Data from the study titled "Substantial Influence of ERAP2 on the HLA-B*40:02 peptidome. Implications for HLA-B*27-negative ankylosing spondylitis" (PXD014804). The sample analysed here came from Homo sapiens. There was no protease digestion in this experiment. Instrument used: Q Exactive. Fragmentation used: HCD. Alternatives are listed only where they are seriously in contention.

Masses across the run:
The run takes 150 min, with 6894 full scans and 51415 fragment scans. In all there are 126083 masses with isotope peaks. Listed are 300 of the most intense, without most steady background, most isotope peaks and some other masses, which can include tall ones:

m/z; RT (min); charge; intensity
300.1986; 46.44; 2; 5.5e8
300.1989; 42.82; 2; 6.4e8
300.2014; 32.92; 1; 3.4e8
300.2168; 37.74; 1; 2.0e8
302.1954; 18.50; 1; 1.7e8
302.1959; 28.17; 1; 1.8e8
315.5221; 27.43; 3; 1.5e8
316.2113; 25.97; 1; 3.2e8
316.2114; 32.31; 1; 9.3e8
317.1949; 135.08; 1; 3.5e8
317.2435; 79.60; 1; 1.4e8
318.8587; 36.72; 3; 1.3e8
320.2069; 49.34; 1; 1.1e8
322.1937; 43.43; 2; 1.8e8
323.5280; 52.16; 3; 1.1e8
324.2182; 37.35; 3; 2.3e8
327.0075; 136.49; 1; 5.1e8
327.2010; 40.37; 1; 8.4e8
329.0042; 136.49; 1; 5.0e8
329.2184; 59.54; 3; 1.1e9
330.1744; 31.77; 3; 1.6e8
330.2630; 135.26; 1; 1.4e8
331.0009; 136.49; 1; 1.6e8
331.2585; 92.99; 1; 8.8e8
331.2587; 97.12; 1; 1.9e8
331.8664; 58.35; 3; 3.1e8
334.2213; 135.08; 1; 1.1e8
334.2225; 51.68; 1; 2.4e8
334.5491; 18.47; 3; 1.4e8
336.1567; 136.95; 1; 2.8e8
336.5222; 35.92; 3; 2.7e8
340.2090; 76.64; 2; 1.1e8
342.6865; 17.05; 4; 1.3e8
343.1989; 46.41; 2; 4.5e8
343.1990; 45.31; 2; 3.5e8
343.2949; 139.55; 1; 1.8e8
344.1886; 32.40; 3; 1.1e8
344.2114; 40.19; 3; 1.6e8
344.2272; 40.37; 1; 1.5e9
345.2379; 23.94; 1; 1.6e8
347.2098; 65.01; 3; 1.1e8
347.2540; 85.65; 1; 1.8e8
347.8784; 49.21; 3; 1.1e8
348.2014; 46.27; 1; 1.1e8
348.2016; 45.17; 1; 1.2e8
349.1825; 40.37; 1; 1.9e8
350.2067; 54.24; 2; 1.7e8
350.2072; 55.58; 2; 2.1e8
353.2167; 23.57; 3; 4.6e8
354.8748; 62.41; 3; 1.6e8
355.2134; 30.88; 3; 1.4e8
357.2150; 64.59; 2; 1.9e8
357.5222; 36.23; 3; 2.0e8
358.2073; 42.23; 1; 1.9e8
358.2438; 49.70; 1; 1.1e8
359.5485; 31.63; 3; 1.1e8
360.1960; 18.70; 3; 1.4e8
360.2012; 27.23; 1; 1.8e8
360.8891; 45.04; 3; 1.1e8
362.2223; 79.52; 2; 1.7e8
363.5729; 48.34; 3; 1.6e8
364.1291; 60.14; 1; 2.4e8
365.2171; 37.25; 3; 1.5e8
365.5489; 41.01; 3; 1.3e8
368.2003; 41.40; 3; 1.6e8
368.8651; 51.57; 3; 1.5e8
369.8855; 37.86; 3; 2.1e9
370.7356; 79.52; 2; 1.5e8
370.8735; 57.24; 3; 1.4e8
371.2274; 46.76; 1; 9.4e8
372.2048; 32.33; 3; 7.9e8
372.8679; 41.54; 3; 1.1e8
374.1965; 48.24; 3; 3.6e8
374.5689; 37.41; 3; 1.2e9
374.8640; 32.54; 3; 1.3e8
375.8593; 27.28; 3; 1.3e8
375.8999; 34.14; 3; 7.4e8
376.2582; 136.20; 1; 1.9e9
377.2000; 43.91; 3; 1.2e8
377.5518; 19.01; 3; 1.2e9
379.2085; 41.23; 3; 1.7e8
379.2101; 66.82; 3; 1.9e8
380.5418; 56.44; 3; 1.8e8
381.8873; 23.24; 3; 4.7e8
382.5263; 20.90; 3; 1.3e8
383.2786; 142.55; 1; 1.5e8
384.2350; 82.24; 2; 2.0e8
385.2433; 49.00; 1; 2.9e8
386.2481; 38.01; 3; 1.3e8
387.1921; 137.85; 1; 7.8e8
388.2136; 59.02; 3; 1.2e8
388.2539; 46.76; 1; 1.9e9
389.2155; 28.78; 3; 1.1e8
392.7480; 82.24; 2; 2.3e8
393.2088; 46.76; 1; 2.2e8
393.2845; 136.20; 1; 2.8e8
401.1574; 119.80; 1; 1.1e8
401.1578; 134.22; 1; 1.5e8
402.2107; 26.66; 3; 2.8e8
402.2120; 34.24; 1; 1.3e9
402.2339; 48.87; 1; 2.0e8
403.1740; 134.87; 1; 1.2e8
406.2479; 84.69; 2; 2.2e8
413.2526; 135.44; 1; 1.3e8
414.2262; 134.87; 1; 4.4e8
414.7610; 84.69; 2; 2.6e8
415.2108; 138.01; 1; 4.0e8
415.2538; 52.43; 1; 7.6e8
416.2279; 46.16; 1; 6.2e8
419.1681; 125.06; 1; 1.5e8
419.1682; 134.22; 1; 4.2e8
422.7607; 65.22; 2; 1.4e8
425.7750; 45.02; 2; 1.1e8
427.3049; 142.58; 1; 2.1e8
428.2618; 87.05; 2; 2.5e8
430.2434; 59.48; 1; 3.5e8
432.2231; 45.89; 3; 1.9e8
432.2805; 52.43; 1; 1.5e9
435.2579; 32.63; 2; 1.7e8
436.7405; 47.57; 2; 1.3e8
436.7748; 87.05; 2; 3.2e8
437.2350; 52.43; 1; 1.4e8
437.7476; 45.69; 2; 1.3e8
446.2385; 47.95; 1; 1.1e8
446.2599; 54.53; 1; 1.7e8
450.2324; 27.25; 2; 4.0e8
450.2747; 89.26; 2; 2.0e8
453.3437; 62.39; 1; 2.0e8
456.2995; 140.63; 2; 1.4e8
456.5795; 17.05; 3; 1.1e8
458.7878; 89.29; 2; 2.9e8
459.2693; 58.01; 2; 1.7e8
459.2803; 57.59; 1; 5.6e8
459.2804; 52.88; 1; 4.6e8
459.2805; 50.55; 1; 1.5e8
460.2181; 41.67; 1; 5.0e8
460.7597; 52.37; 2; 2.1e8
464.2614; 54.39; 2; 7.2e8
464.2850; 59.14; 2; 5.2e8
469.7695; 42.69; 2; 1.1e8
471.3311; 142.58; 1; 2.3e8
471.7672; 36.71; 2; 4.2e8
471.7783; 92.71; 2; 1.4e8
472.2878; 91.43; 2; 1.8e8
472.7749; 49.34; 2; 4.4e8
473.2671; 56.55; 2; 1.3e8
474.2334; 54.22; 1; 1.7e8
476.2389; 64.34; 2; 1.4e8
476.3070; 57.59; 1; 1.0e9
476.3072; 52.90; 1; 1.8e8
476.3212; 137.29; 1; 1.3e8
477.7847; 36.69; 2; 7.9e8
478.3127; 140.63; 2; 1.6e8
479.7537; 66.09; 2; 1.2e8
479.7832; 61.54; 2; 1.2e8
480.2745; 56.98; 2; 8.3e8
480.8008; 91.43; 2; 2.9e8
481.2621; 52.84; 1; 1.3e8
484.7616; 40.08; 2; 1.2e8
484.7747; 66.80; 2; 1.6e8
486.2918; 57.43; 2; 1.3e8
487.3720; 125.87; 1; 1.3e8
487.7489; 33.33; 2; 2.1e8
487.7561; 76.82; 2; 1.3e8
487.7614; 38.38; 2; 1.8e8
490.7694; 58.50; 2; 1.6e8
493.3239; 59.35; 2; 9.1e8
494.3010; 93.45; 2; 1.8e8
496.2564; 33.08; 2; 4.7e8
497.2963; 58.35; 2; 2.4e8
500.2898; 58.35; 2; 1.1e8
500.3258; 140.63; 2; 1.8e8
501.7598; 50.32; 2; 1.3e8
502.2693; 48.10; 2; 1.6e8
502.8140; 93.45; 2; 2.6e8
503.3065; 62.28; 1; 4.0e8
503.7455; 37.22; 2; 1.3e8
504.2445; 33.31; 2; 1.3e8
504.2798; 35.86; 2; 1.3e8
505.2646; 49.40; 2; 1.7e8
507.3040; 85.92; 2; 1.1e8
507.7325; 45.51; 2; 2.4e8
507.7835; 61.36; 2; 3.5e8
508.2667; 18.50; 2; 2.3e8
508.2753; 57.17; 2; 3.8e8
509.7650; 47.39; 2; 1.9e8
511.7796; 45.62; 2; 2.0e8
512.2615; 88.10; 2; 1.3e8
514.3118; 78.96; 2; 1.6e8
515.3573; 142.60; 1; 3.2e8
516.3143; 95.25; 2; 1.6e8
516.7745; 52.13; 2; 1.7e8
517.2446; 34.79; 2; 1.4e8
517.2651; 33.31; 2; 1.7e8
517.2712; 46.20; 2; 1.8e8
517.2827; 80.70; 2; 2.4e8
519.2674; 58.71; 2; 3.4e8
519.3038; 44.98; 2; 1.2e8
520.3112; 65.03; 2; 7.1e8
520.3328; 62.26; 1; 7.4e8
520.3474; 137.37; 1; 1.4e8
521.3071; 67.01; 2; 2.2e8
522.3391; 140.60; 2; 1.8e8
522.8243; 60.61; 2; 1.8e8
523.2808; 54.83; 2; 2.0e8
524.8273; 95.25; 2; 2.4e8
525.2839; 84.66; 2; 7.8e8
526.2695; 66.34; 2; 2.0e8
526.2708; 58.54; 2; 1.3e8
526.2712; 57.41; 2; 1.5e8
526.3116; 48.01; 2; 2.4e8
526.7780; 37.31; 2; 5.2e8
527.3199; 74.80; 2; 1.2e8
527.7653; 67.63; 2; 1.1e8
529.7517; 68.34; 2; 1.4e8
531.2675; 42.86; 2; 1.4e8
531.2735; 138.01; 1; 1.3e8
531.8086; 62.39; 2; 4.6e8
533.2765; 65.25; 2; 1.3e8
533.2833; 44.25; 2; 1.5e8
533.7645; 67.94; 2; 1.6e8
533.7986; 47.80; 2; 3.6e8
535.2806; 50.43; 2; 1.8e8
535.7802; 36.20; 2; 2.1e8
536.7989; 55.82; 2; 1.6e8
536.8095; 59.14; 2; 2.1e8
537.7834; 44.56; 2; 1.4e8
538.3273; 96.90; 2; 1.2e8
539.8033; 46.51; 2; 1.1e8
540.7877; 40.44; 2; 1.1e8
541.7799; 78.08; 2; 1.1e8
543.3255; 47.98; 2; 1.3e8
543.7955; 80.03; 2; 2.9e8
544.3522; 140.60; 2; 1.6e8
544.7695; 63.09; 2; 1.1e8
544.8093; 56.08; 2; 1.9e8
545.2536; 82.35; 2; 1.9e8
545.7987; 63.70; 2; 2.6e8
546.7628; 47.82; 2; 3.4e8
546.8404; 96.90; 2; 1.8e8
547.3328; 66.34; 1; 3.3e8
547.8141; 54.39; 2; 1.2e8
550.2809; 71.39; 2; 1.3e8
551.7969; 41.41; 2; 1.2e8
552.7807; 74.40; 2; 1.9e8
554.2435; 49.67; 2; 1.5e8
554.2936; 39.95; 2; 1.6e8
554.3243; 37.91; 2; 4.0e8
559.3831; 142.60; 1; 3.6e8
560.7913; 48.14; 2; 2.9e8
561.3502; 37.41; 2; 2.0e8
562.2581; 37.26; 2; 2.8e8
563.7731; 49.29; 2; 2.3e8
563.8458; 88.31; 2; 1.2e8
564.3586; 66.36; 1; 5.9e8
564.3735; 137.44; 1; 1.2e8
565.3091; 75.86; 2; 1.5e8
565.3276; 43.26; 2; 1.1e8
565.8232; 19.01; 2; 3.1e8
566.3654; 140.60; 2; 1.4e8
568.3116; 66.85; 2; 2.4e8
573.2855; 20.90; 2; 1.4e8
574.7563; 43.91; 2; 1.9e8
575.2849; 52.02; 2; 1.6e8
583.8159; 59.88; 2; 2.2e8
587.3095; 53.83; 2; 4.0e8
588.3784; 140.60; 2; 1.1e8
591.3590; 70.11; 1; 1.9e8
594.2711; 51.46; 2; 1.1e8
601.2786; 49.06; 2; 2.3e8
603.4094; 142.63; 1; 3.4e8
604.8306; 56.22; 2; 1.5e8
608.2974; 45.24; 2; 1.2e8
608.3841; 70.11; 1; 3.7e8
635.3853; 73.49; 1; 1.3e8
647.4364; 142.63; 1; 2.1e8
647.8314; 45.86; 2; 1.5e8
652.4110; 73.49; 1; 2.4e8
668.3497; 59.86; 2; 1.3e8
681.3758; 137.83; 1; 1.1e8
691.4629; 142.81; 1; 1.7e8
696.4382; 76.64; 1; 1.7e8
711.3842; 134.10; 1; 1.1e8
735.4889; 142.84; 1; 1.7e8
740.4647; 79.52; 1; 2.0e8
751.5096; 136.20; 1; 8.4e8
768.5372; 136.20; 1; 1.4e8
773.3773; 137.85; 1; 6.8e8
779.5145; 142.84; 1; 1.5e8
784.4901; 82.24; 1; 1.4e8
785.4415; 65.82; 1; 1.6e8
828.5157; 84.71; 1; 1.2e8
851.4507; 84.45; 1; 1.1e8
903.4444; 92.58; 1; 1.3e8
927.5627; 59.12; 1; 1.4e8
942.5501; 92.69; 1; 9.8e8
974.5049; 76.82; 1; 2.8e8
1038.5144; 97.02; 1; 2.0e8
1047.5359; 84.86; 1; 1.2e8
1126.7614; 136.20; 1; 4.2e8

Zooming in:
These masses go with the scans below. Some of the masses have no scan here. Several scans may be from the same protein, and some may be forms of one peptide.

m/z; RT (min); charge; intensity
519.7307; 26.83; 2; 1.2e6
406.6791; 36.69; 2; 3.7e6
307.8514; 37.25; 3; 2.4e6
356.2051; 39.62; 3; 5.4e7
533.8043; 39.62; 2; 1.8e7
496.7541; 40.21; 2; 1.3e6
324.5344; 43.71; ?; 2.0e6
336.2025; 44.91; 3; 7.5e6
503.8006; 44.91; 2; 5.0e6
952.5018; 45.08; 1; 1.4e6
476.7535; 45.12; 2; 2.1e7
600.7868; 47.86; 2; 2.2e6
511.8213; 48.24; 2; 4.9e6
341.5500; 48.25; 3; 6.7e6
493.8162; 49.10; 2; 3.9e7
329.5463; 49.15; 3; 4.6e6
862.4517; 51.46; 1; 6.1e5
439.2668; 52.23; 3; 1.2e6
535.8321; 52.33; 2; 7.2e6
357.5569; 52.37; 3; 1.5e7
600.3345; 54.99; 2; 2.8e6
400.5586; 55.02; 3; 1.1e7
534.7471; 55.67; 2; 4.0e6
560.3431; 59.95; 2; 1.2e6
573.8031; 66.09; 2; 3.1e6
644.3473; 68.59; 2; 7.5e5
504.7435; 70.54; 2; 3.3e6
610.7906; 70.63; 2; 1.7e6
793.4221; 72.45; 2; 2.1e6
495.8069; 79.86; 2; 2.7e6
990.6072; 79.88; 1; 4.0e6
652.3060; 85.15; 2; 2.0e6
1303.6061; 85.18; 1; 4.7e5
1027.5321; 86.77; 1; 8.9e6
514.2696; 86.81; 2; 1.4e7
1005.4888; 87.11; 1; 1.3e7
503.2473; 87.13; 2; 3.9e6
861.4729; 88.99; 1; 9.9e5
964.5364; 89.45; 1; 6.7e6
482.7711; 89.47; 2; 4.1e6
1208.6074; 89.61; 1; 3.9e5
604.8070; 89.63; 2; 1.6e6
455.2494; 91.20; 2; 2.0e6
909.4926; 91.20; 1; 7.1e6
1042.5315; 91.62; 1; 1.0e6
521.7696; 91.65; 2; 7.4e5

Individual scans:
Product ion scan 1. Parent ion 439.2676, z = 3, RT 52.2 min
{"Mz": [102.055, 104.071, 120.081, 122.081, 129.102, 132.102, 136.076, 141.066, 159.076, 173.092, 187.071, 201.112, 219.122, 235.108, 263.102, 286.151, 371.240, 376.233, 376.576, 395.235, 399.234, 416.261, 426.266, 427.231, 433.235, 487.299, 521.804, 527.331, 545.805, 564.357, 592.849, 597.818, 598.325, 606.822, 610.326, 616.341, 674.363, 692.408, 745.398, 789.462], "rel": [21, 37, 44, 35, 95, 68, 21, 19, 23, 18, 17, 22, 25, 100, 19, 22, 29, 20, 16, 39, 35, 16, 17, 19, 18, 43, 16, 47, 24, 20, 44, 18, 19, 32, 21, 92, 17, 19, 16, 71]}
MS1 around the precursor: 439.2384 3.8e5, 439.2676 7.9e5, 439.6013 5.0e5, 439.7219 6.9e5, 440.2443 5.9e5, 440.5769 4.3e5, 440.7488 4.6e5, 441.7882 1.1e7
Ions assigned:
132.10: y1+
692.41: y6+
789.46: y7+
395.24: y7++
286.15: b2+
399.23: b3+
527.33: b4+
426.27: b7++
592.85: b10++
371.24: a3+
102.06: imm E
136.08: imm Y
Candidate: RELKPARIYGL, probability 0.99

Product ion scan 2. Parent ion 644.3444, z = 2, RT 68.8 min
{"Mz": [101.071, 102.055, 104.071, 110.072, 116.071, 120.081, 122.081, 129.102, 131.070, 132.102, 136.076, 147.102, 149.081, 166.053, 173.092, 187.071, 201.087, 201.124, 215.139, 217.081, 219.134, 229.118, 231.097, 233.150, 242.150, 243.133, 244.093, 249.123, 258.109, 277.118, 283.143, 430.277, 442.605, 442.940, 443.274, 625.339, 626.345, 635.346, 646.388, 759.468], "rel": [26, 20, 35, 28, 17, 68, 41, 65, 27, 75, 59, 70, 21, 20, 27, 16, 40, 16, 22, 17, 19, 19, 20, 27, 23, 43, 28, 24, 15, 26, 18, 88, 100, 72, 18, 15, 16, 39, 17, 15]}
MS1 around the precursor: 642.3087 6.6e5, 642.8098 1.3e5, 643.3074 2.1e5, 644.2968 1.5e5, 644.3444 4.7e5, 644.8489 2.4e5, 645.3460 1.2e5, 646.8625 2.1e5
Ions assigned:
132.10: y1+
231.10: b2+
242.15: y2-H2O+
243.13: y2-NH3+
635.35: p-H2O++
101.07: imm Q
102.06: imm E
Candidate: TEKQLEAIDQL, probability 0.60

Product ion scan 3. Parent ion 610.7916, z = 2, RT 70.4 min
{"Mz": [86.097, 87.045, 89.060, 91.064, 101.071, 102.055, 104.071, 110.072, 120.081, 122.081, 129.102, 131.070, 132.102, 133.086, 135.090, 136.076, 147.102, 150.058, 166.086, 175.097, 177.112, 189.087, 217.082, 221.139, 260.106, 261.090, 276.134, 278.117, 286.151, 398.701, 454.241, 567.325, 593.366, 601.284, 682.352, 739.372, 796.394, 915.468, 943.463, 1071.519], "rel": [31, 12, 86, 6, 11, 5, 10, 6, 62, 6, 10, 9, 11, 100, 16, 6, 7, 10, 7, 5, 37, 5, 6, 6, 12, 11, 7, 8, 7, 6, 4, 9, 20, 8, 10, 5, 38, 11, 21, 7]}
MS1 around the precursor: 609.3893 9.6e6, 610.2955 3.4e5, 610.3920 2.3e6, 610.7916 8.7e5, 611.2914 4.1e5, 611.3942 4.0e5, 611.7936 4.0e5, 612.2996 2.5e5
Ions assigned:
150.06: y1+
278.12: y2+
286.15: b2+
454.24: b4+
567.33: b5+
682.35: b6+
739.37: b7+
796.39: b8+
398.70: b8++
943.46: b9+
1071.52: b10+
260.11: y2-H2O+
261.09: y2-NH3+
915.47: a9+
86.10: imm L/I
101.07: imm Q
102.06: imm E
120.08: imm F
Candidate: REPALDGGFQM, probability 0.99

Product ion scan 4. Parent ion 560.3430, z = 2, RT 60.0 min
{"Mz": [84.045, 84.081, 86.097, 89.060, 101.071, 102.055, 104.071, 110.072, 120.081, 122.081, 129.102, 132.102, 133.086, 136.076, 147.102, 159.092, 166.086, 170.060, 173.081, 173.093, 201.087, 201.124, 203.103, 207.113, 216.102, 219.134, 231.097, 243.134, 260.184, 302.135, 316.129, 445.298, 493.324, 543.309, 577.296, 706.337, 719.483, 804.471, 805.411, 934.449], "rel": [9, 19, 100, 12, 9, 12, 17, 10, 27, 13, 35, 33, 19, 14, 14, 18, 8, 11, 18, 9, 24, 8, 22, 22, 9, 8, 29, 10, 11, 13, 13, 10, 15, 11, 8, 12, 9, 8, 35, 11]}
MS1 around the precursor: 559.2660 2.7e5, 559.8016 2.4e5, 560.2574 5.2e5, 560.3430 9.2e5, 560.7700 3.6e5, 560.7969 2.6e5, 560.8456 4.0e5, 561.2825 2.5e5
Ions assigned:
132.10: y1+
719.48: y6+
445.30: y8++
231.10: b2+
302.14: b3+
203.10: a2+
84.05: imm E-H2O
84.08: imm K-NH3
86.10: imm L/I
102.06: imm E
120.08: imm F
Candidate: TEAVFKKALL, probability 0.99

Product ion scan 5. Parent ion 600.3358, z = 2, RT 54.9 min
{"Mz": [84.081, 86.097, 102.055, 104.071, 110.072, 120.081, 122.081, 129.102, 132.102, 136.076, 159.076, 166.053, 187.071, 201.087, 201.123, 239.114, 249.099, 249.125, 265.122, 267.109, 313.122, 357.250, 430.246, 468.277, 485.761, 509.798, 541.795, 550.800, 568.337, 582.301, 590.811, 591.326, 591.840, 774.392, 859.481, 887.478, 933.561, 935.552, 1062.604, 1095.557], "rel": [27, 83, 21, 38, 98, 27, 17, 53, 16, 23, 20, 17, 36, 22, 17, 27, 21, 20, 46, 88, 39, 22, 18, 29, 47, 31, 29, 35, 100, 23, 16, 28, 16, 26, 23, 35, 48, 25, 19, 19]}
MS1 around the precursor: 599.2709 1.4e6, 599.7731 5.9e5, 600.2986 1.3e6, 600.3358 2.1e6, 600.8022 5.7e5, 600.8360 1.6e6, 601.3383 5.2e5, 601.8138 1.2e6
Ions assigned:
265.12: y2+
933.56: y7+
1062.60: y8+
267.11: b2+
935.55: b7+
468.28: b7++
541.80: b8++
201.12: y2-CH4SO+
249.10: b2-H2O+
239.11: a2+
568.34: p-CH4SO++
591.33: p-H2O++
84.08: imm K-NH3
86.10: imm L/I
102.06: imm E
110.07: imm H
Candidate: HEWKKLIM(ox)V, probability 0.99

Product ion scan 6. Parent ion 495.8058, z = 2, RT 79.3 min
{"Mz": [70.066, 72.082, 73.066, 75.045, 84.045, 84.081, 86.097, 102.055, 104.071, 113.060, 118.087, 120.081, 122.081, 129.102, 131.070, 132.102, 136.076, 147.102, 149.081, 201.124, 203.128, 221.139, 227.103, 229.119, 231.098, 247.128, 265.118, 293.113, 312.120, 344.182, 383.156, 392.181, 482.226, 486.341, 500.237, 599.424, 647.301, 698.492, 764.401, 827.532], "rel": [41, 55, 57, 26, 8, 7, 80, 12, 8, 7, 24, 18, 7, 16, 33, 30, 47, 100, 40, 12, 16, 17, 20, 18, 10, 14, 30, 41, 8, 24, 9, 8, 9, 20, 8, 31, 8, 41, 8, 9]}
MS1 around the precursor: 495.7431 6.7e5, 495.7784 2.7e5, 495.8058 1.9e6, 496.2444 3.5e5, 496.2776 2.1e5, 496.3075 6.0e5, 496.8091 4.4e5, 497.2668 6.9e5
Ions assigned:
118.09: y1+
486.34: y4+
599.42: y5+
698.49: y6+
827.53: y7+
293.11: b2+
392.18: b3+
265.12: a2+
72.08: imm V
84.05: imm E-H2O
86.10: imm L/I
102.06: imm E
136.08: imm Y
Candidate: YEVIIVRV, probability 0.90

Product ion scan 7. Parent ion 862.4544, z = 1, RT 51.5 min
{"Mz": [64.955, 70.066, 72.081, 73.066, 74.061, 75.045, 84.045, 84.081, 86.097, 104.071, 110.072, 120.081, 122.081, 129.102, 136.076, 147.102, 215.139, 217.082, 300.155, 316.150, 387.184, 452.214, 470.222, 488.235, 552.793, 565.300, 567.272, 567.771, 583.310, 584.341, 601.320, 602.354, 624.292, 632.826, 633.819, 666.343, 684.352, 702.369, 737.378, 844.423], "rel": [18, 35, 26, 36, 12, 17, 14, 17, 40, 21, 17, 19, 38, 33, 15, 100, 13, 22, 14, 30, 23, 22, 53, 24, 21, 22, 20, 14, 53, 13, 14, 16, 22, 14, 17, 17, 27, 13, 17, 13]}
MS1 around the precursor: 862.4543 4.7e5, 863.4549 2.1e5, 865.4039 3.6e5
Ions assigned:
217.08: b2+
316.15: b3+
387.18: b4+
488.24: b5+
601.32: b6+
702.37: b7+
470.22: b5-H2O+
583.31: b6-H2O+
684.35: b7-H2O+
300.16: int. EVA
72.08: imm V
74.06: imm T
84.05: imm E-H2O
86.10: imm L/I
Candidate: SEVATLTAA, probability 0.95

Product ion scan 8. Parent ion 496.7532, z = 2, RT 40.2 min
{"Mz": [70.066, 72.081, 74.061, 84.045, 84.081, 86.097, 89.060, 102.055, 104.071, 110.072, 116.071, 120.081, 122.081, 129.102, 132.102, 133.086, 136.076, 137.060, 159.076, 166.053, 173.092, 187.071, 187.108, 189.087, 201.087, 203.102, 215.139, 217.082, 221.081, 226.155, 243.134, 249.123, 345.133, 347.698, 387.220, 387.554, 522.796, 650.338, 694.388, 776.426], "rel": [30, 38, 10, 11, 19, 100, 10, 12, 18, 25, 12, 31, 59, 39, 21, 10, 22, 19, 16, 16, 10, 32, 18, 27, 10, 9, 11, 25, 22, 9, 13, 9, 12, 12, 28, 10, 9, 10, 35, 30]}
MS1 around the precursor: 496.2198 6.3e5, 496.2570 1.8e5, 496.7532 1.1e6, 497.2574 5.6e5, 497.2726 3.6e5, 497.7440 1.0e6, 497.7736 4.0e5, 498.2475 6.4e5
Ions assigned:
132.10: y1+
776.43: y7+
217.08: b2+
189.09: a2+
72.08: imm V
74.06: imm T
84.05: imm E-H2O
86.10: imm L/I
102.06: imm E
Candidate: SESTNSVRL, probability 0.85

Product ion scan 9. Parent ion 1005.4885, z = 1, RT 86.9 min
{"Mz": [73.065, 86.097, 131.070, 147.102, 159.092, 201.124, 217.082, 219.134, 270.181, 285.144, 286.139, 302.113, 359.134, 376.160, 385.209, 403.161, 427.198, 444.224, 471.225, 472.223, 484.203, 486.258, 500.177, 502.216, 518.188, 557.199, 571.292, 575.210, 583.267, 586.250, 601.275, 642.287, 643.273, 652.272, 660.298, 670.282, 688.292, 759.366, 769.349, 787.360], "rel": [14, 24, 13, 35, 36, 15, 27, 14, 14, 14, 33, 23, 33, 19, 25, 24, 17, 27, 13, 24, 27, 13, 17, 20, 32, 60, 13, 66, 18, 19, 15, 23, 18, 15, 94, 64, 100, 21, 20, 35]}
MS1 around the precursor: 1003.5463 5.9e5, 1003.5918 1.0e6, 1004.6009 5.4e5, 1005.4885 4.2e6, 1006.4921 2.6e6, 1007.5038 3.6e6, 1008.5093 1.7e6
Ions assigned:
219.13: y2+
217.08: b2+
403.16: b3+
518.19: b4+
575.21: b5+
688.29: b6+
787.36: b7+
201.12: y2-H2O+
500.18: b4-H2O+
557.20: b5-H2O+
670.28: b6-H2O+
769.35: b7-H2O+
660.30: a6+
759.37: a7+
270.18: int. GIV
286.14: int. DGI
302.11: int. WD
359.13: int. WDG
385.21: int. DGIV
86.10: imm L/I
159.09: imm W
Candidate: SEWDGIVTV, probability 0.99

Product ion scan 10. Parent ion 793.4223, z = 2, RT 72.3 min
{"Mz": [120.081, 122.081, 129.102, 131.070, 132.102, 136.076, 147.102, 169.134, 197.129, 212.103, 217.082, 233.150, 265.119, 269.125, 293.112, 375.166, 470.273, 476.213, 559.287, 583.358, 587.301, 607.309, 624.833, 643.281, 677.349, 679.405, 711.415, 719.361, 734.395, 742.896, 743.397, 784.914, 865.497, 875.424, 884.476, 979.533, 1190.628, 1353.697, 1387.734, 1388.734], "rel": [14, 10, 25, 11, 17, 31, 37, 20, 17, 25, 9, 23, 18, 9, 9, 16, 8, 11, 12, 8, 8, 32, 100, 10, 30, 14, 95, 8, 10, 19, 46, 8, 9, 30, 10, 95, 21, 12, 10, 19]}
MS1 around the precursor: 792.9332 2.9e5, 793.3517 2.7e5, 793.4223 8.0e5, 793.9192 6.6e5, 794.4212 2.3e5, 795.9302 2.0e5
Ions assigned:
132.10: y1+
233.15: y2+
607.31: y5+
875.42: y8+
470.27: b4+
583.36: b5+
711.42: b6+
865.50: b8+
979.53: b9+
1190.63: b11+
1353.70: b12+
677.35: b12++
587.30: b11-NH3++
719.36: b13-NH3++
784.91: p-NH3++
212.10: int. NP
265.12: int. YT
269.13: int. PGN
375.17: int. PNY
476.21: int. PNYT
643.28: int. PGNPNY
136.08: imm Y
Candidate: AELRIQPGNPNYTL, probability 0.99

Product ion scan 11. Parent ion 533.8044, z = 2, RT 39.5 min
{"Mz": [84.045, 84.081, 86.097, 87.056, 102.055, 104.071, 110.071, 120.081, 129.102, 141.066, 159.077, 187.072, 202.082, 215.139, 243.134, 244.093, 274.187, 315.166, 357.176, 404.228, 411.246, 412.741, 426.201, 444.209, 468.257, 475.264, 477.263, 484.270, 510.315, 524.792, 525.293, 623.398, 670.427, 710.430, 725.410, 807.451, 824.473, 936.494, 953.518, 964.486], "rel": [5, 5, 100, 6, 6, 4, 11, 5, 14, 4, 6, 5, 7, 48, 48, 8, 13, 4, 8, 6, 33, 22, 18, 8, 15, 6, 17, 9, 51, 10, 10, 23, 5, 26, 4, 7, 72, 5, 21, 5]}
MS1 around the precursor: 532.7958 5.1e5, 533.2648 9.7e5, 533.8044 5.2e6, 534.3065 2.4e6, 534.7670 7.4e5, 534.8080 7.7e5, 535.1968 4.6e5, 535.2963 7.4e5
Ions assigned:
274.19: y2+
411.25: y3+
510.32: y4+
623.40: y5+
710.43: y6+
824.47: y7+
412.74: y7++
953.52: y8+
477.26: y8++
243.13: b2+
357.18: b3+
444.21: b4+
475.26: b8++
807.45: y7-NH3+
404.23: y7-NH3++
936.49: y8-NH3+
468.26: y8-H2O++
426.20: b4-H2O+
215.14: a2+
525.29: p-NH3++
202.08: int. NS
244.09: int. EN
315.17: int. NSI
84.05: imm E-H2O
86.10: imm L/I
87.06: imm N
102.06: imm E
110.07: imm H
Candidate: IENSIVHRV, probability 0.99

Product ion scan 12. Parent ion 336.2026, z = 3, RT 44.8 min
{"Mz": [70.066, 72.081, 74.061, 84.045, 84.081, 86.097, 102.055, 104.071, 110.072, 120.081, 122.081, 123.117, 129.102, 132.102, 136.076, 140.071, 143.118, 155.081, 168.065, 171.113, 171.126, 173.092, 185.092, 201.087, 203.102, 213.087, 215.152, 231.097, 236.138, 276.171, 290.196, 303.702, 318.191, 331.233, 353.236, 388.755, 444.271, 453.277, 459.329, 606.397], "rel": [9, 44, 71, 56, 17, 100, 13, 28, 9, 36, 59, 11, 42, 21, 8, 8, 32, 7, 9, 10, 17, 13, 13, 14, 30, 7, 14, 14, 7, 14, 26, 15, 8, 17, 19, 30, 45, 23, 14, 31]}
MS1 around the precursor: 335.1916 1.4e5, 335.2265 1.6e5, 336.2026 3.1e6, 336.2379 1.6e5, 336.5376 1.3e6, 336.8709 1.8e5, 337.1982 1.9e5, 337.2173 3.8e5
Against scan 4, the neutral mass is about 113.09 Da lighter. The peaks in common include that scan's b2+ and y1+. Shifted by that mass, divided by the ion's charge: that scan's y6+ to 606.40 (y5+ here), y8++ to 388.76 (y7++ here).
Ions assigned:
132.10: y1+
331.23: y3+
459.33: y4+
606.40: y5+
303.70: y5++
353.24: y6++
388.76: y7++
453.28: y8++
231.10: b2+
444.27: y8-H2O++
213.09: b2-H2O+
74.06: a1+
203.10: a2+
143.12: int. AV-CO
171.11: int. AV
173.09: int. EA-CO
201.09: int. EA
276.17: int. FK
72.08: imm V
84.05: imm E-H2O
84.08: imm K-NH3
86.10: imm L/I
102.06: imm E
120.08: imm F
Candidate: TEAVFKKAL, probability 0.99

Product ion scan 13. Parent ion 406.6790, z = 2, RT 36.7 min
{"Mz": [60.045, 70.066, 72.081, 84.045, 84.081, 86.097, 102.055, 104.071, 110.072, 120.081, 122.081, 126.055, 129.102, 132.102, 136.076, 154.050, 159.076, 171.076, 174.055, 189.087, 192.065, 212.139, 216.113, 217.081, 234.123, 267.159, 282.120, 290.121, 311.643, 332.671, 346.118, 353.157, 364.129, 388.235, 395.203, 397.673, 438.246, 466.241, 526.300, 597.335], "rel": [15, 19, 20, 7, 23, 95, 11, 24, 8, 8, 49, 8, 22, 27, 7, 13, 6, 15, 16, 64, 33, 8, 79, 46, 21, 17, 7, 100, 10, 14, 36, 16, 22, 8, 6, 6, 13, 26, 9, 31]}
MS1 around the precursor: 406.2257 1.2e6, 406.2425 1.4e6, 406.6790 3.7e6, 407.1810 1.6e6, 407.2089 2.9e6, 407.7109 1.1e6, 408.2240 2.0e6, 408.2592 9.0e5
Ions assigned: nothing assigned
Candidate: no confident match

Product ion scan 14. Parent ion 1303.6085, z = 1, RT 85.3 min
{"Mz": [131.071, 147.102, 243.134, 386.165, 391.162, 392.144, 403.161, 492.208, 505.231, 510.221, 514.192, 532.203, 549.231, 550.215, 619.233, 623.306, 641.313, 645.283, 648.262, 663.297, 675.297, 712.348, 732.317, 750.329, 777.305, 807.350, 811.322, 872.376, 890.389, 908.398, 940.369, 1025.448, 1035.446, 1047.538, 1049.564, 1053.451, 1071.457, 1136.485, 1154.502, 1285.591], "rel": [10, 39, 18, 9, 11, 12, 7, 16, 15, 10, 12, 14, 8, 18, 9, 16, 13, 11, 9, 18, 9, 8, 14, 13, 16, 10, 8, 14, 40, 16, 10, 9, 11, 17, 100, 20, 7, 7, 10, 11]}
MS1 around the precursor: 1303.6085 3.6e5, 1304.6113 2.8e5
Ions assigned:
641.31: y6+
712.35: y7+
243.13: b2+
505.23: b4+
663.30: b6+
750.33: b7+
807.35: b8+
908.40: b9+
1071.46: b10+
623.31: y6-H2O+
645.28: b6-H2O+
732.32: b7-H2O+
890.39: b9-H2O+
1053.45: b10-H2O+
1154.50: b11-H2O+
1285.59: p-H2O+
392.14: int. EFD
Candidate: IEFDSASGTYTL, probability 0.99

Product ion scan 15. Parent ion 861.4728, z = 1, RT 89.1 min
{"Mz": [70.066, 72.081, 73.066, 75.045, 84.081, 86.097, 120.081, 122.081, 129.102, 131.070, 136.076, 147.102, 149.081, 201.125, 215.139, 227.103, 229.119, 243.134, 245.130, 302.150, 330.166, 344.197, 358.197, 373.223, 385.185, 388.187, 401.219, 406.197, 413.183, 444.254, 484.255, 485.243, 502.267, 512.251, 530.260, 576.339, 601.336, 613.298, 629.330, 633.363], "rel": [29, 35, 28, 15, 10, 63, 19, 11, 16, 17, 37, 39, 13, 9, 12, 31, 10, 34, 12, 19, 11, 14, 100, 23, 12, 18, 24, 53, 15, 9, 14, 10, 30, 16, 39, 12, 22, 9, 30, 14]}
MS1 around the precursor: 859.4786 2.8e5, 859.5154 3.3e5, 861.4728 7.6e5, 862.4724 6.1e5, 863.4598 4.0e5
Ions assigned:
576.34: y5+
633.36: y6+
229.12: b2+
530.26: b5+
629.33: b6+
215.14: y2-H2O+
512.25: b5-H2O+
201.13: a2+
502.27: a5+
601.34: a6+
302.15: int. GPF
344.20: int. PFV
401.22: int. GPFV
70.07: imm P
72.08: imm V
86.10: imm L/I
120.08: imm F
Candidate: VEGPFVTL, probability 0.99

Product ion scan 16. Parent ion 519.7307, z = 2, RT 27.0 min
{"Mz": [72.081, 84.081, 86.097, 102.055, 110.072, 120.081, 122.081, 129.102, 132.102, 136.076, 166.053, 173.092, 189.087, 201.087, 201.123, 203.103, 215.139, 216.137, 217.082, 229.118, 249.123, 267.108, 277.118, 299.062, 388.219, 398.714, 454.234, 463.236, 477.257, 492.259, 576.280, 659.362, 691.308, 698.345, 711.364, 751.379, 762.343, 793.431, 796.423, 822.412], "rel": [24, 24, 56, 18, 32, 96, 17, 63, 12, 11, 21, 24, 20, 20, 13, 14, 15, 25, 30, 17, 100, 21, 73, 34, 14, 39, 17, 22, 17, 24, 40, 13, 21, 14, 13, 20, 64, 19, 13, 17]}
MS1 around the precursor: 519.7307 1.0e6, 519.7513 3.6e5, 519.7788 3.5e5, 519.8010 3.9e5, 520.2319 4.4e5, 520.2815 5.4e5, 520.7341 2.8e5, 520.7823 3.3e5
Ions assigned:
166.05: y1+
576.28: y5+
691.31: y6+
762.34: y7+
277.12: b2+
698.35: y7-CH4SO+
249.12: a2+
84.08: imm K-NH3
102.06: imm E
120.08: imm F
Candidate: FEADGPKQM(ox), probability 0.99

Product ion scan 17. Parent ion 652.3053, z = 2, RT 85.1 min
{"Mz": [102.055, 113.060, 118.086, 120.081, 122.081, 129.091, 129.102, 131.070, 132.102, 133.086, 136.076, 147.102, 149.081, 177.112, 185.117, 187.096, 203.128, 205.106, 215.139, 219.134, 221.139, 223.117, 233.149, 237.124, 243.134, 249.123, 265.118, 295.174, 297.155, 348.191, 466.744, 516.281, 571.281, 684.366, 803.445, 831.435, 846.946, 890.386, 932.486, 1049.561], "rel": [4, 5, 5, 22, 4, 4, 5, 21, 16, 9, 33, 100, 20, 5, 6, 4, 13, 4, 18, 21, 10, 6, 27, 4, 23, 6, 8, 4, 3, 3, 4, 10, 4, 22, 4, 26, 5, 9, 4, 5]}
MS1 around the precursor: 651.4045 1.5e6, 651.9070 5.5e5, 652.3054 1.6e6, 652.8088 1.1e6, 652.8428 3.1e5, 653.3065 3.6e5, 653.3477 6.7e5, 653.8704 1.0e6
Ions assigned:
132.10: y1+
233.15: y2+
243.13: b2+
890.39: b9-H2O+
215.14: a2+
102.06: imm E
120.08: imm F
136.08: imm Y
Candidate: IEFDSASGTYTL, probability 0.90

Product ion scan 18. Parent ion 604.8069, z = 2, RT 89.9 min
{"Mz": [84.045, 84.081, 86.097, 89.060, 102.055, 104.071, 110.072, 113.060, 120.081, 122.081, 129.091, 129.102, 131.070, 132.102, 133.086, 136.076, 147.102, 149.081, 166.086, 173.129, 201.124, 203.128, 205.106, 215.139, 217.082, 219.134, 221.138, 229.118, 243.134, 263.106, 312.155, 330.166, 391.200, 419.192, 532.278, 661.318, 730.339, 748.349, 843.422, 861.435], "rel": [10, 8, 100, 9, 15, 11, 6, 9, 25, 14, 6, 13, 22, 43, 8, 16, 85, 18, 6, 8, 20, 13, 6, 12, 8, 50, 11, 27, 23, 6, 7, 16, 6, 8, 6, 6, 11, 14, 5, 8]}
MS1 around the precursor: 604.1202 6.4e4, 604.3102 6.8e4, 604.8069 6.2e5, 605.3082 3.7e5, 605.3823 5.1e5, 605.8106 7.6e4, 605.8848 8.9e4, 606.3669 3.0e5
Ions assigned:
132.10: y1+
219.13: y2+
229.12: b2+
330.17: b3+
748.35: b7+
861.44: b8+
312.16: b3-H2O+
730.34: b7-H2O+
843.42: b8-H2O+
201.12: a2+
215.14: int. IE-CO
217.08: int. ES
243.13: int. IE
419.19: int. PTGY
532.28: int. PTGYI
661.32: int. PTGYIE
84.05: imm E-H2O
86.10: imm L/I
102.06: imm E
136.08: imm Y
Candidate: VETPTGYIESL, probability 0.99

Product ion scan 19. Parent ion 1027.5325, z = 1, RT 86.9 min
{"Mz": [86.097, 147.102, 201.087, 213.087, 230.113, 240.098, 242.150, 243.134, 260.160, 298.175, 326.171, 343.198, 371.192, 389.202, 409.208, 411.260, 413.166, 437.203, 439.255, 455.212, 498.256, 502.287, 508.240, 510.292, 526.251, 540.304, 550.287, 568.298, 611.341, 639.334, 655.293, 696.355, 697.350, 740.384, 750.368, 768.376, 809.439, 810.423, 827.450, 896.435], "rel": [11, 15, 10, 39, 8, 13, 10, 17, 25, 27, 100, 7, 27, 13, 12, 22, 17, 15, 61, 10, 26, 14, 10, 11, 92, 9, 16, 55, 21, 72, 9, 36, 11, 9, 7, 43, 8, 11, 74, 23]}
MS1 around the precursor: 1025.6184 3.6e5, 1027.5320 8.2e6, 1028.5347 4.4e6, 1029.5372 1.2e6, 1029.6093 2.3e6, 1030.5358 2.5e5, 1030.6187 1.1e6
Ions assigned:
260.16: y2+
389.20: y3+
502.29: y4+
827.45: y7+
201.09: b2+
413.17: b4+
526.25: b5+
639.33: b6+
768.38: b7+
896.44: b8+
242.15: y2-H2O+
371.19: y3-H2O+
809.44: y7-H2O+
810.42: y7-NH3+
508.24: b5-H2O+
750.37: b7-H2O+
498.26: a5+
611.34: a6+
740.38: a7+
213.09: int. PD
243.13: int. IE
326.17: int. PDI
439.26: int. PDII
455.21: int. EPDI
568.30: int. PDIIE
696.36: int. PDIIEQ
86.10: imm L/I
Candidate: AEPDIIEQL, probability 0.99

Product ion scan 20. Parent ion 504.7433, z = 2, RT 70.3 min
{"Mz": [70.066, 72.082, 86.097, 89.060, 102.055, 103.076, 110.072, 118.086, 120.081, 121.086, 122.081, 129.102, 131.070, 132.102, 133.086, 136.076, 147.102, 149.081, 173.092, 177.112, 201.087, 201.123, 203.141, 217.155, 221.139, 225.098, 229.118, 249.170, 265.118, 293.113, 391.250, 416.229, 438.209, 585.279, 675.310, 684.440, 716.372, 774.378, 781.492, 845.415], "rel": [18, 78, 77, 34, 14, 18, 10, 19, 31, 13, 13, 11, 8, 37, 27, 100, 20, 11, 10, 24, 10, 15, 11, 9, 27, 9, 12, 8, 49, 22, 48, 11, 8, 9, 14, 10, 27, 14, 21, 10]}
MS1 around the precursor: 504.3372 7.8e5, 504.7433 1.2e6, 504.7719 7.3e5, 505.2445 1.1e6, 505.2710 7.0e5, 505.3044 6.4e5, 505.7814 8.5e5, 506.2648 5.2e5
Ions assigned:
132.10: y1+
416.23: y3+
716.37: y6+
845.42: y7+
293.11: b2+
265.12: a2+
225.10: int. SH
438.21: int. NVSH
72.08: imm V
86.10: imm L/I
102.06: imm E
110.07: imm H
120.08: imm F
136.08: imm Y
Candidate: YENVSHFL, probability 0.98

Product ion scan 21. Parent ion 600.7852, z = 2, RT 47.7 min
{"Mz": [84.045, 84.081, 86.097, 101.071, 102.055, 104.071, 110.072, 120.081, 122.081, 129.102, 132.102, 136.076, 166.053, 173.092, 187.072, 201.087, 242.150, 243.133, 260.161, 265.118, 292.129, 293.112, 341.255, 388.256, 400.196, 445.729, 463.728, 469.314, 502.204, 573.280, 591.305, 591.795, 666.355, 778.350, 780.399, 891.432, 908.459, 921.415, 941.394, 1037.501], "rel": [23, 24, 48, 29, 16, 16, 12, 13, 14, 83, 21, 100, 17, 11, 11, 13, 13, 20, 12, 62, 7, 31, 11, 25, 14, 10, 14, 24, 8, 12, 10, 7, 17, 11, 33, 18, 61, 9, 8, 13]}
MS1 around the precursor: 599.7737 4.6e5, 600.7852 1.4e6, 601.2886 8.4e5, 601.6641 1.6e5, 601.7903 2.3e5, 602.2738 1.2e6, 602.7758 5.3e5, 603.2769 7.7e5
Ions assigned:
132.10: y1+
260.16: y2+
666.36: y5+
780.40: y6+
908.46: y7+
1037.50: y8+
293.11: b2+
778.35: b6+
242.15: y2-H2O+
243.13: y2-NH3+
891.43: y7-NH3+
445.73: y7-H2O++
265.12: a2+
292.13: int. YQ
84.05: imm E-H2O
86.10: imm L/I
101.07: imm Q
102.06: imm E
136.08: imm Y
Candidate: YEQNSRYQL, probability 0.99

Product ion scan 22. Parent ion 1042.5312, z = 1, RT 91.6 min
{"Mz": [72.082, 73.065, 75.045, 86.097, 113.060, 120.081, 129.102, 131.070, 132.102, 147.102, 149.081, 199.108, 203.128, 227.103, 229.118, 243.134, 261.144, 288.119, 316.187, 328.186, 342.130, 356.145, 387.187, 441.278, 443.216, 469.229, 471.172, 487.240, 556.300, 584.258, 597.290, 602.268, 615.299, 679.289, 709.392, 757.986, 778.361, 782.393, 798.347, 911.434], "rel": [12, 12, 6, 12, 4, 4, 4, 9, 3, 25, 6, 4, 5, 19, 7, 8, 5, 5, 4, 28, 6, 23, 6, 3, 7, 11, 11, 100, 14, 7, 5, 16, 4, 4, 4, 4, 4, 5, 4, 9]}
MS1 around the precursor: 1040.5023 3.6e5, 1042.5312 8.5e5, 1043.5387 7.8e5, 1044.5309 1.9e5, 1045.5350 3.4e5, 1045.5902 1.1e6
Ions assigned:
132.10: y1+
261.14: y2+
487.24: y4+
602.27: y5+
229.12: b2+
328.19: b3+
556.30: b5+
782.39: b7+
911.43: b8+
243.13: y2-H2O+
469.23: y4-H2O+
584.26: y5-H2O+
199.11: int. PE-CO
227.10: int. PE
342.13: int. DPE
356.15: int. PEE
443.22: int. DVLD
471.17: int. DPEE
72.08: imm V
86.10: imm L/I
Candidate: IDVLDPEEL, probability 0.99
Probably mixed in: SEAVVEYVF, 1+, precursor 1042.51. Ions: b3+ 288.12, b4+ 387.19, b6+ 615.30, b7+ 778.36

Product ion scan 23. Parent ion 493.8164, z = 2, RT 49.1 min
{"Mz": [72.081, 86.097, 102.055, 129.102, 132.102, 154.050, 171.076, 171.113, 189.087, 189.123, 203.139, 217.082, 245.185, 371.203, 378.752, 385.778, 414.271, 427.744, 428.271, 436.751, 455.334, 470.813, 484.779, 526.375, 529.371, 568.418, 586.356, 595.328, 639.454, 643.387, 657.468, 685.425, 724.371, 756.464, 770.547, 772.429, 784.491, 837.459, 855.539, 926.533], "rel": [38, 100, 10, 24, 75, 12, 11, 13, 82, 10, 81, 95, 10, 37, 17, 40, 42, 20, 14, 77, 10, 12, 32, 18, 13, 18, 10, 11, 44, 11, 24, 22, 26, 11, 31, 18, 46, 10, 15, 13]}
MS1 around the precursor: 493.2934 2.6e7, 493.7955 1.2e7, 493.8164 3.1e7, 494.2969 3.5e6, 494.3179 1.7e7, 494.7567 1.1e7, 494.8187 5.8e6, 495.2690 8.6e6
Ions assigned:
132.10: y1+
203.14: y2+
529.37: y5+
657.47: y6+
770.55: y7+
385.78: y7++
217.08: b2+
586.36: b5+
685.43: b6+
784.49: b7+
428.27: b8++
189.09: a2+
171.11: int. VA
455.33: int. KKVV
72.08: imm V
86.10: imm L/I
102.06: imm E
Candidate: SELKKVVAL, probability 0.99

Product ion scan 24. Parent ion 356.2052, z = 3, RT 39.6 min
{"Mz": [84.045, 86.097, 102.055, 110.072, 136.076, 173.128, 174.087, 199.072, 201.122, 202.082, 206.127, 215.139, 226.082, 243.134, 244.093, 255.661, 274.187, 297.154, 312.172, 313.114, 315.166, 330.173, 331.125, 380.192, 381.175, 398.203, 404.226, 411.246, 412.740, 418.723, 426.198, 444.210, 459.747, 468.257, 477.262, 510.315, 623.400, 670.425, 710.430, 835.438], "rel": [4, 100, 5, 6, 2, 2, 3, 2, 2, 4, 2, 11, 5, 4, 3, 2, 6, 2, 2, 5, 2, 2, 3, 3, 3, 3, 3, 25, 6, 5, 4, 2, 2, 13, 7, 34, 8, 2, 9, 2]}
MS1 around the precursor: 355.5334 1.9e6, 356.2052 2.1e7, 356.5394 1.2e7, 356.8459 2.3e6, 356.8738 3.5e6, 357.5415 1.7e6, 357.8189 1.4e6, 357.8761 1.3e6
The same neutral mass as scan 11, in a different charge state and at about the same time. The peaks in common include that scan's b4+, y2+, y3+, y4+, y5+, y6+, y7++ and y8++.
Ions assigned:
274.19: y2+
411.25: y3+
206.13: y3++
510.32: y4+
255.66: y4++
623.40: y5+
710.43: y6+
412.74: y7++
477.26: y8++
243.13: b2+
444.21: b4+
404.23: y7-NH3++
468.26: y8-H2O++
426.20: b4-H2O+
215.14: a2+
173.13: int. SI-CO
174.09: int. NS-CO
201.12: int. SI
202.08: int. NS
226.08: int. EN-H2O
244.09: int. EN
297.15: int. NSI-H2O
313.11: int. ENS-H2O
315.17: int. NSI
331.13: int. ENS
84.05: imm E-H2O
86.10: imm L/I
102.06: imm E
110.07: imm H
Candidate: IENSIVHRV, probability 0.99

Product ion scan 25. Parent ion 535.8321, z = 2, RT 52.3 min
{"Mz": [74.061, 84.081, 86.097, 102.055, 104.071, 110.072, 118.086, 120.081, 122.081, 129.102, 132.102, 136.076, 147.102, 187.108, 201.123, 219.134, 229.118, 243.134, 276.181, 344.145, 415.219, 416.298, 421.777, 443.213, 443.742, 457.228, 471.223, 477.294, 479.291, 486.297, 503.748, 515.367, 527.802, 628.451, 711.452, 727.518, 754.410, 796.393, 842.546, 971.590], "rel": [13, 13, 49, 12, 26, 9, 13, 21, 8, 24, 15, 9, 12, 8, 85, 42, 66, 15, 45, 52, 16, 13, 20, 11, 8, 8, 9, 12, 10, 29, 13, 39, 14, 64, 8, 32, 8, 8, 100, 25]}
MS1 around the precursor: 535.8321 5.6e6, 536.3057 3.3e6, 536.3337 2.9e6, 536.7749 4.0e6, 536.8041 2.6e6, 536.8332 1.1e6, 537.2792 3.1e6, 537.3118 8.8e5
Ions assigned:
132.10: y1+
416.30: y3+
515.37: y4+
628.45: y5+
727.52: y6+
842.55: y7+
421.78: y7++
971.59: y8+
486.30: y8++
229.12: b2+
344.15: b3+
443.21: b4+
477.29: y8-H2O++
201.12: a2+
415.22: a4+
457.23: int. EDVI
84.08: imm K-NH3
86.10: imm L/I
102.06: imm E
Candidate: VEDVIVRKL, probability 0.99

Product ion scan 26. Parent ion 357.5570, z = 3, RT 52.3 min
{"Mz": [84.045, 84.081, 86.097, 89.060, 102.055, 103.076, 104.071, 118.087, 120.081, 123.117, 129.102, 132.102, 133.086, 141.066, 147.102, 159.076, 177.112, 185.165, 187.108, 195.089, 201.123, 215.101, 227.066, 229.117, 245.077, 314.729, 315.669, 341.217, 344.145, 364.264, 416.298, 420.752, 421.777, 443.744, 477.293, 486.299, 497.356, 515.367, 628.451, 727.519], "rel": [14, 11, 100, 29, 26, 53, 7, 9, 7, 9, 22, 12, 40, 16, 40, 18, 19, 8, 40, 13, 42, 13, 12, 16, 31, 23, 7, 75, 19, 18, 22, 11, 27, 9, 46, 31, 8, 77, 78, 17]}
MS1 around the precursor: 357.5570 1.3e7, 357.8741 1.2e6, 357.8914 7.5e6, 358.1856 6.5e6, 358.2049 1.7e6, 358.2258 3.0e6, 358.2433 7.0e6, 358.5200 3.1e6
The same neutral mass as scan 25, at another charge and at about the same time. The peaks in common include that scan's b3+, y1+, y3+, y4+, y5+, y6+, y7++ and y8++.
Ions assigned:
132.10: y1+
416.30: y3+
515.37: y4+
628.45: y5+
314.73: y5++
727.52: y6+
364.26: y6++
421.78: y7++
486.30: y8++
229.12: b2+
344.15: b3+
497.36: y4-H2O+
477.29: y8-H2O++
201.12: a2+
187.11: int. DV-CO
215.10: int. DV
227.07: int. ED-H2O
245.08: int. ED
84.05: imm E-H2O
84.08: imm K-NH3
86.10: imm L/I
102.06: imm E
Candidate: VEDVIVRKL, probability 0.99

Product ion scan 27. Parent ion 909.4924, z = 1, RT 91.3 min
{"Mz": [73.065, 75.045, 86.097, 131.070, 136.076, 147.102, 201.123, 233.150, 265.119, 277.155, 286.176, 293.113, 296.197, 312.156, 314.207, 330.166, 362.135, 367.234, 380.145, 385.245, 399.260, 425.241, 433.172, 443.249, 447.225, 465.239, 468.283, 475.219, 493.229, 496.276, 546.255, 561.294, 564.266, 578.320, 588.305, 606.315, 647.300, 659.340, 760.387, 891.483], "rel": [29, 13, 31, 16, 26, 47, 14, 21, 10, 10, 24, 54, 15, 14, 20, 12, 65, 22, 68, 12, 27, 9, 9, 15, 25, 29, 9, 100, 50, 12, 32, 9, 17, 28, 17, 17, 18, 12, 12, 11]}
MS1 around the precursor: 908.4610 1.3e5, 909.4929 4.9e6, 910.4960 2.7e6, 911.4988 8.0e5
Ions assigned:
233.15: y2+
293.11: b2+
380.15: b3+
493.23: b4+
606.32: b5+
286.18: y3-H2O+
399.26: y4-H2O+
475.22: b4-H2O+
588.31: b5-H2O+
659.34: b6-H2O+
760.39: b7-H2O+
265.12: a2+
578.32: a5+
891.48: p-H2O+
201.12: int. SI
296.20: int. SII-H2O
312.16: int. ESI-H2O
314.21: int. SII
330.17: int. ESI
385.25: int. SIIA
443.25: int. ESII
86.10: imm L/I
136.08: imm Y
Candidate: YESIIATL, probability 0.99

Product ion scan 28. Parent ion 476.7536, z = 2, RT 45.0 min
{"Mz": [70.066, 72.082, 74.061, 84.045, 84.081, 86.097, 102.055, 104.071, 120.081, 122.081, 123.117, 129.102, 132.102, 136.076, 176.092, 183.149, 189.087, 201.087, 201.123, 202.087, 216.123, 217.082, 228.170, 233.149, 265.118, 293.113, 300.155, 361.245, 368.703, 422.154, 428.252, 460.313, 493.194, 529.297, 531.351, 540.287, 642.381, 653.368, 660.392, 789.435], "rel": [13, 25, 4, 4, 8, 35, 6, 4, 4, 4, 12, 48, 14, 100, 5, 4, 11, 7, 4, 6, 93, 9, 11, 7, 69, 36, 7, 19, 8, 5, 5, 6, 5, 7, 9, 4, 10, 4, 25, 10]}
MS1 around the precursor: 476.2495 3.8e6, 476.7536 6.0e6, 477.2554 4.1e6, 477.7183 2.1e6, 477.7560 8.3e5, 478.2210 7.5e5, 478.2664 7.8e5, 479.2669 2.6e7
Ions assigned:
132.10: y1+
233.15: y2+
361.25: y3+
460.31: y4+
531.35: y5+
660.39: y6+
789.44: y7+
293.11: b2+
422.15: b3+
493.19: b4+
642.38: y6-H2O+
265.12: a2+
201.09: int. EA
228.17: int. VK
300.16: int. EAV
428.25: int. EAVK
72.08: imm V
74.06: imm T
84.05: imm E-H2O
84.08: imm K-NH3
86.10: imm L/I
102.06: imm E
136.08: imm Y
Candidate: YEEAVKTL, probability 0.99

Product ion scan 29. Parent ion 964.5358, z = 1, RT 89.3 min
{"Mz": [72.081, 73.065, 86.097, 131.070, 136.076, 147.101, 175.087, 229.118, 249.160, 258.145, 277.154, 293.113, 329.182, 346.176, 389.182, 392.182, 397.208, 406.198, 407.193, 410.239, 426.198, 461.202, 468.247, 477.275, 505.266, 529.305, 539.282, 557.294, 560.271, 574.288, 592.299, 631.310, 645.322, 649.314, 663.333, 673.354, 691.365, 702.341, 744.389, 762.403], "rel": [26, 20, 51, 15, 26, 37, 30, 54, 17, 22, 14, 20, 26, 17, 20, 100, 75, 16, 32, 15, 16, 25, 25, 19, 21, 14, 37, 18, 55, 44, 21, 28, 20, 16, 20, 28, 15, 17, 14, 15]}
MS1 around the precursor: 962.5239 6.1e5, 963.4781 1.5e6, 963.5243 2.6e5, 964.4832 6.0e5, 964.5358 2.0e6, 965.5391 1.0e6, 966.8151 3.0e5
Ions assigned:
229.12: b2+
392.18: b3+
505.27: b4+
592.30: b5+
691.37: b6+
762.40: b7+
574.29: b5-H2O+
673.35: b6-H2O+
744.39: b7-H2O+
258.15: int. SVA
329.18: int. SVAA
406.20: int. EYI
72.08: imm V
86.10: imm L/I
136.08: imm Y
Candidate: VEYISVAAL, probability 0.98

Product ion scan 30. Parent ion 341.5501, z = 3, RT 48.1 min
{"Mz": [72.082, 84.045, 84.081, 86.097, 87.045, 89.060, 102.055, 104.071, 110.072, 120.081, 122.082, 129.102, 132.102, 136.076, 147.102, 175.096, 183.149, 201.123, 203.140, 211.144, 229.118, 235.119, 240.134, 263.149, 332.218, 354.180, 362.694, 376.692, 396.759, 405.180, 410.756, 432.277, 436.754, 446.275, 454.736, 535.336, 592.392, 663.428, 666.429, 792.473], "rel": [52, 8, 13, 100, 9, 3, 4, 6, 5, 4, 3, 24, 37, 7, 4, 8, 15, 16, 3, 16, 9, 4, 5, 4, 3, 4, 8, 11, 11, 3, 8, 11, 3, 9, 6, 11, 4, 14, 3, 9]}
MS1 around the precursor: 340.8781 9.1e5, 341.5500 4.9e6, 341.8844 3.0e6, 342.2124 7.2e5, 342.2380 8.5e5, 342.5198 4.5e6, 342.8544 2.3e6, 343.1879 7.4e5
Ions assigned:
132.10: y1+
203.14: y2+
666.43: y6+
229.12: b2+
410.76: b7++
446.28: b8++
201.12: a2+
183.15: int. PL-CO
211.14: int. PL
535.34: int. PRPLA
72.08: imm V
84.05: imm E-H2O
84.08: imm K-NH3
86.10: imm L/I
102.06: imm E
Candidate: VEKPRPLAL, probability 0.90

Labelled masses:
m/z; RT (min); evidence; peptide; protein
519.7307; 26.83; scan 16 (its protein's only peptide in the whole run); FEADGPKQM(ox); IL1B (rests on one peptide)
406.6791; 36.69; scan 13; not assigned; -
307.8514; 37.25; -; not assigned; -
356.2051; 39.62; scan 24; IENSIVHRV; UTP6
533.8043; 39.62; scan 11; IENSIVHRV; UTP6
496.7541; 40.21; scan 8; SESTNSVRL; TRPM7
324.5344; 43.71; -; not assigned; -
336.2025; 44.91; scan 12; TEAVFKKAL; UTP6
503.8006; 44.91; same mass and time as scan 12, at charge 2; TEAVFKKAL; UTP6
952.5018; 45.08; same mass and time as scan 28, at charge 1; YEEAVKTL; UTP6
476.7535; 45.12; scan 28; YEEAVKTL; UTP6
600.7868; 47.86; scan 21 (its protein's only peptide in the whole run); YEQNSRYQL; NAGLU (rests on one peptide)
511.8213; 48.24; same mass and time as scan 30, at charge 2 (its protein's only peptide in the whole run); VEKPRPLAL; PHF20 (rests on one peptide)
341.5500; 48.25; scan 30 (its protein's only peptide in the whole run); VEKPRPLAL; PHF20 (rests on one peptide)
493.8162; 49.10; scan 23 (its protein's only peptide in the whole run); SELKKVVAL; BTK (rests on one peptide)
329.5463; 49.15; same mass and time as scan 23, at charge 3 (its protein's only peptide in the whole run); SELKKVVAL; BTK (rests on one peptide)
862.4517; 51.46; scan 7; SEVATLTAA; ATP5F1C
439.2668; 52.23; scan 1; RELKPARIYGL; ATP5F1C
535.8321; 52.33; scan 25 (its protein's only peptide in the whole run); VEDVIVRKL; BRD8 (rests on one peptide)
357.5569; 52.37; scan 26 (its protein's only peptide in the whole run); VEDVIVRKL; BRD8 (rests on one peptide)
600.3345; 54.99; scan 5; HEWKKLIM(ox)V; RNASET2
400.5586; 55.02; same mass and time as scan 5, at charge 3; HEWKKLIM(ox)V; RNASET2
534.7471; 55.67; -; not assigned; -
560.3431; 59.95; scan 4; TEAVFKKALL; UTP6
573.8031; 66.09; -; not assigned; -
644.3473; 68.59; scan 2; TEKQLEAIDQL (uncertain); ACTN4, if the peptide is right
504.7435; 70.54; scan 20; YENVSHFL; SLC25A32
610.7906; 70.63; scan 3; REPALDGGFQM; EID1
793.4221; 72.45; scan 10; AELRIQPGNPNYTL; AP2B1
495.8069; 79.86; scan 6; YEVIIVRV; BACE1
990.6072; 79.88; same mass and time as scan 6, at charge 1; YEVIIVRV; BACE1
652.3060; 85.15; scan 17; IEFDSASGTYTL; RPN2
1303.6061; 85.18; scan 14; IEFDSASGTYTL; RPN2
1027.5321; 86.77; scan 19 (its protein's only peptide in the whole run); AEPDIIEQL; KLHL7 (rests on one peptide)
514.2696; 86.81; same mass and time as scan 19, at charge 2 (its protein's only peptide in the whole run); AEPDIIEQL; KLHL7 (rests on one peptide)
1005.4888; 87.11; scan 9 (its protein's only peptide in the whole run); SEWDGIVTV; SPHK2 (rests on one peptide)
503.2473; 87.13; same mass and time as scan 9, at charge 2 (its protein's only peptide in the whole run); SEWDGIVTV; SPHK2 (rests on one peptide)
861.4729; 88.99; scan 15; VEGPFVTL; BACE1
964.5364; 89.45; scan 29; VEYISVAAL; SLC25A32
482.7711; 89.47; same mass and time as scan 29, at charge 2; VEYISVAAL; SLC25A32
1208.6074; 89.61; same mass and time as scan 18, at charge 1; VETPTGYIESL; NAP1L1
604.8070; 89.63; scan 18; VETPTGYIESL; NAP1L1
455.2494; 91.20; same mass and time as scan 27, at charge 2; YESIIATL; AP2B1
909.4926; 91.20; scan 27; YESIIATL; AP2B1
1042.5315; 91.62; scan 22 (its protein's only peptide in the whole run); IDVLDPEEL; PBDC1 (rests on one peptide)
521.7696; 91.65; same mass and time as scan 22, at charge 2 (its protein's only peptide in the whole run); IDVLDPEEL; PBDC1 (rests on one peptide)

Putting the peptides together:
- Scans 1 and 7: 2 peptides of ATP synthase F(1) complex subunit gamma, mitochondrial (ATP5F1C, P36542). These scans cover residues 61-71 and 116-124 of its 298 residues.
- Scans 4, 11, 12, 24 and 28: 4 peptides of U3 small nucleolar RNA-associated protein 6 homolog (UTP6, Q9NYH9). These scans cover residues 84-92, 313-320 and 457-466 of its 597 residues.
- Scans 6 and 15: 2 peptides of Beta-secretase 1 (BACE1, P56817). These scans cover residues 260-267 and 431-438 of its 501 residues.
- Scans 10 and 27: 2 peptides of AP-2 complex subunit beta (AP2B1, P63010). These scans cover residues 425-432 and 901-914 of its 937 residues.
- Scans 20 and 29: 2 peptides of Solute carrier family 25 member 32 (SLC25A32, Q9H2D1). These scans cover residues 225-233 and 300-307 of its 315 residues.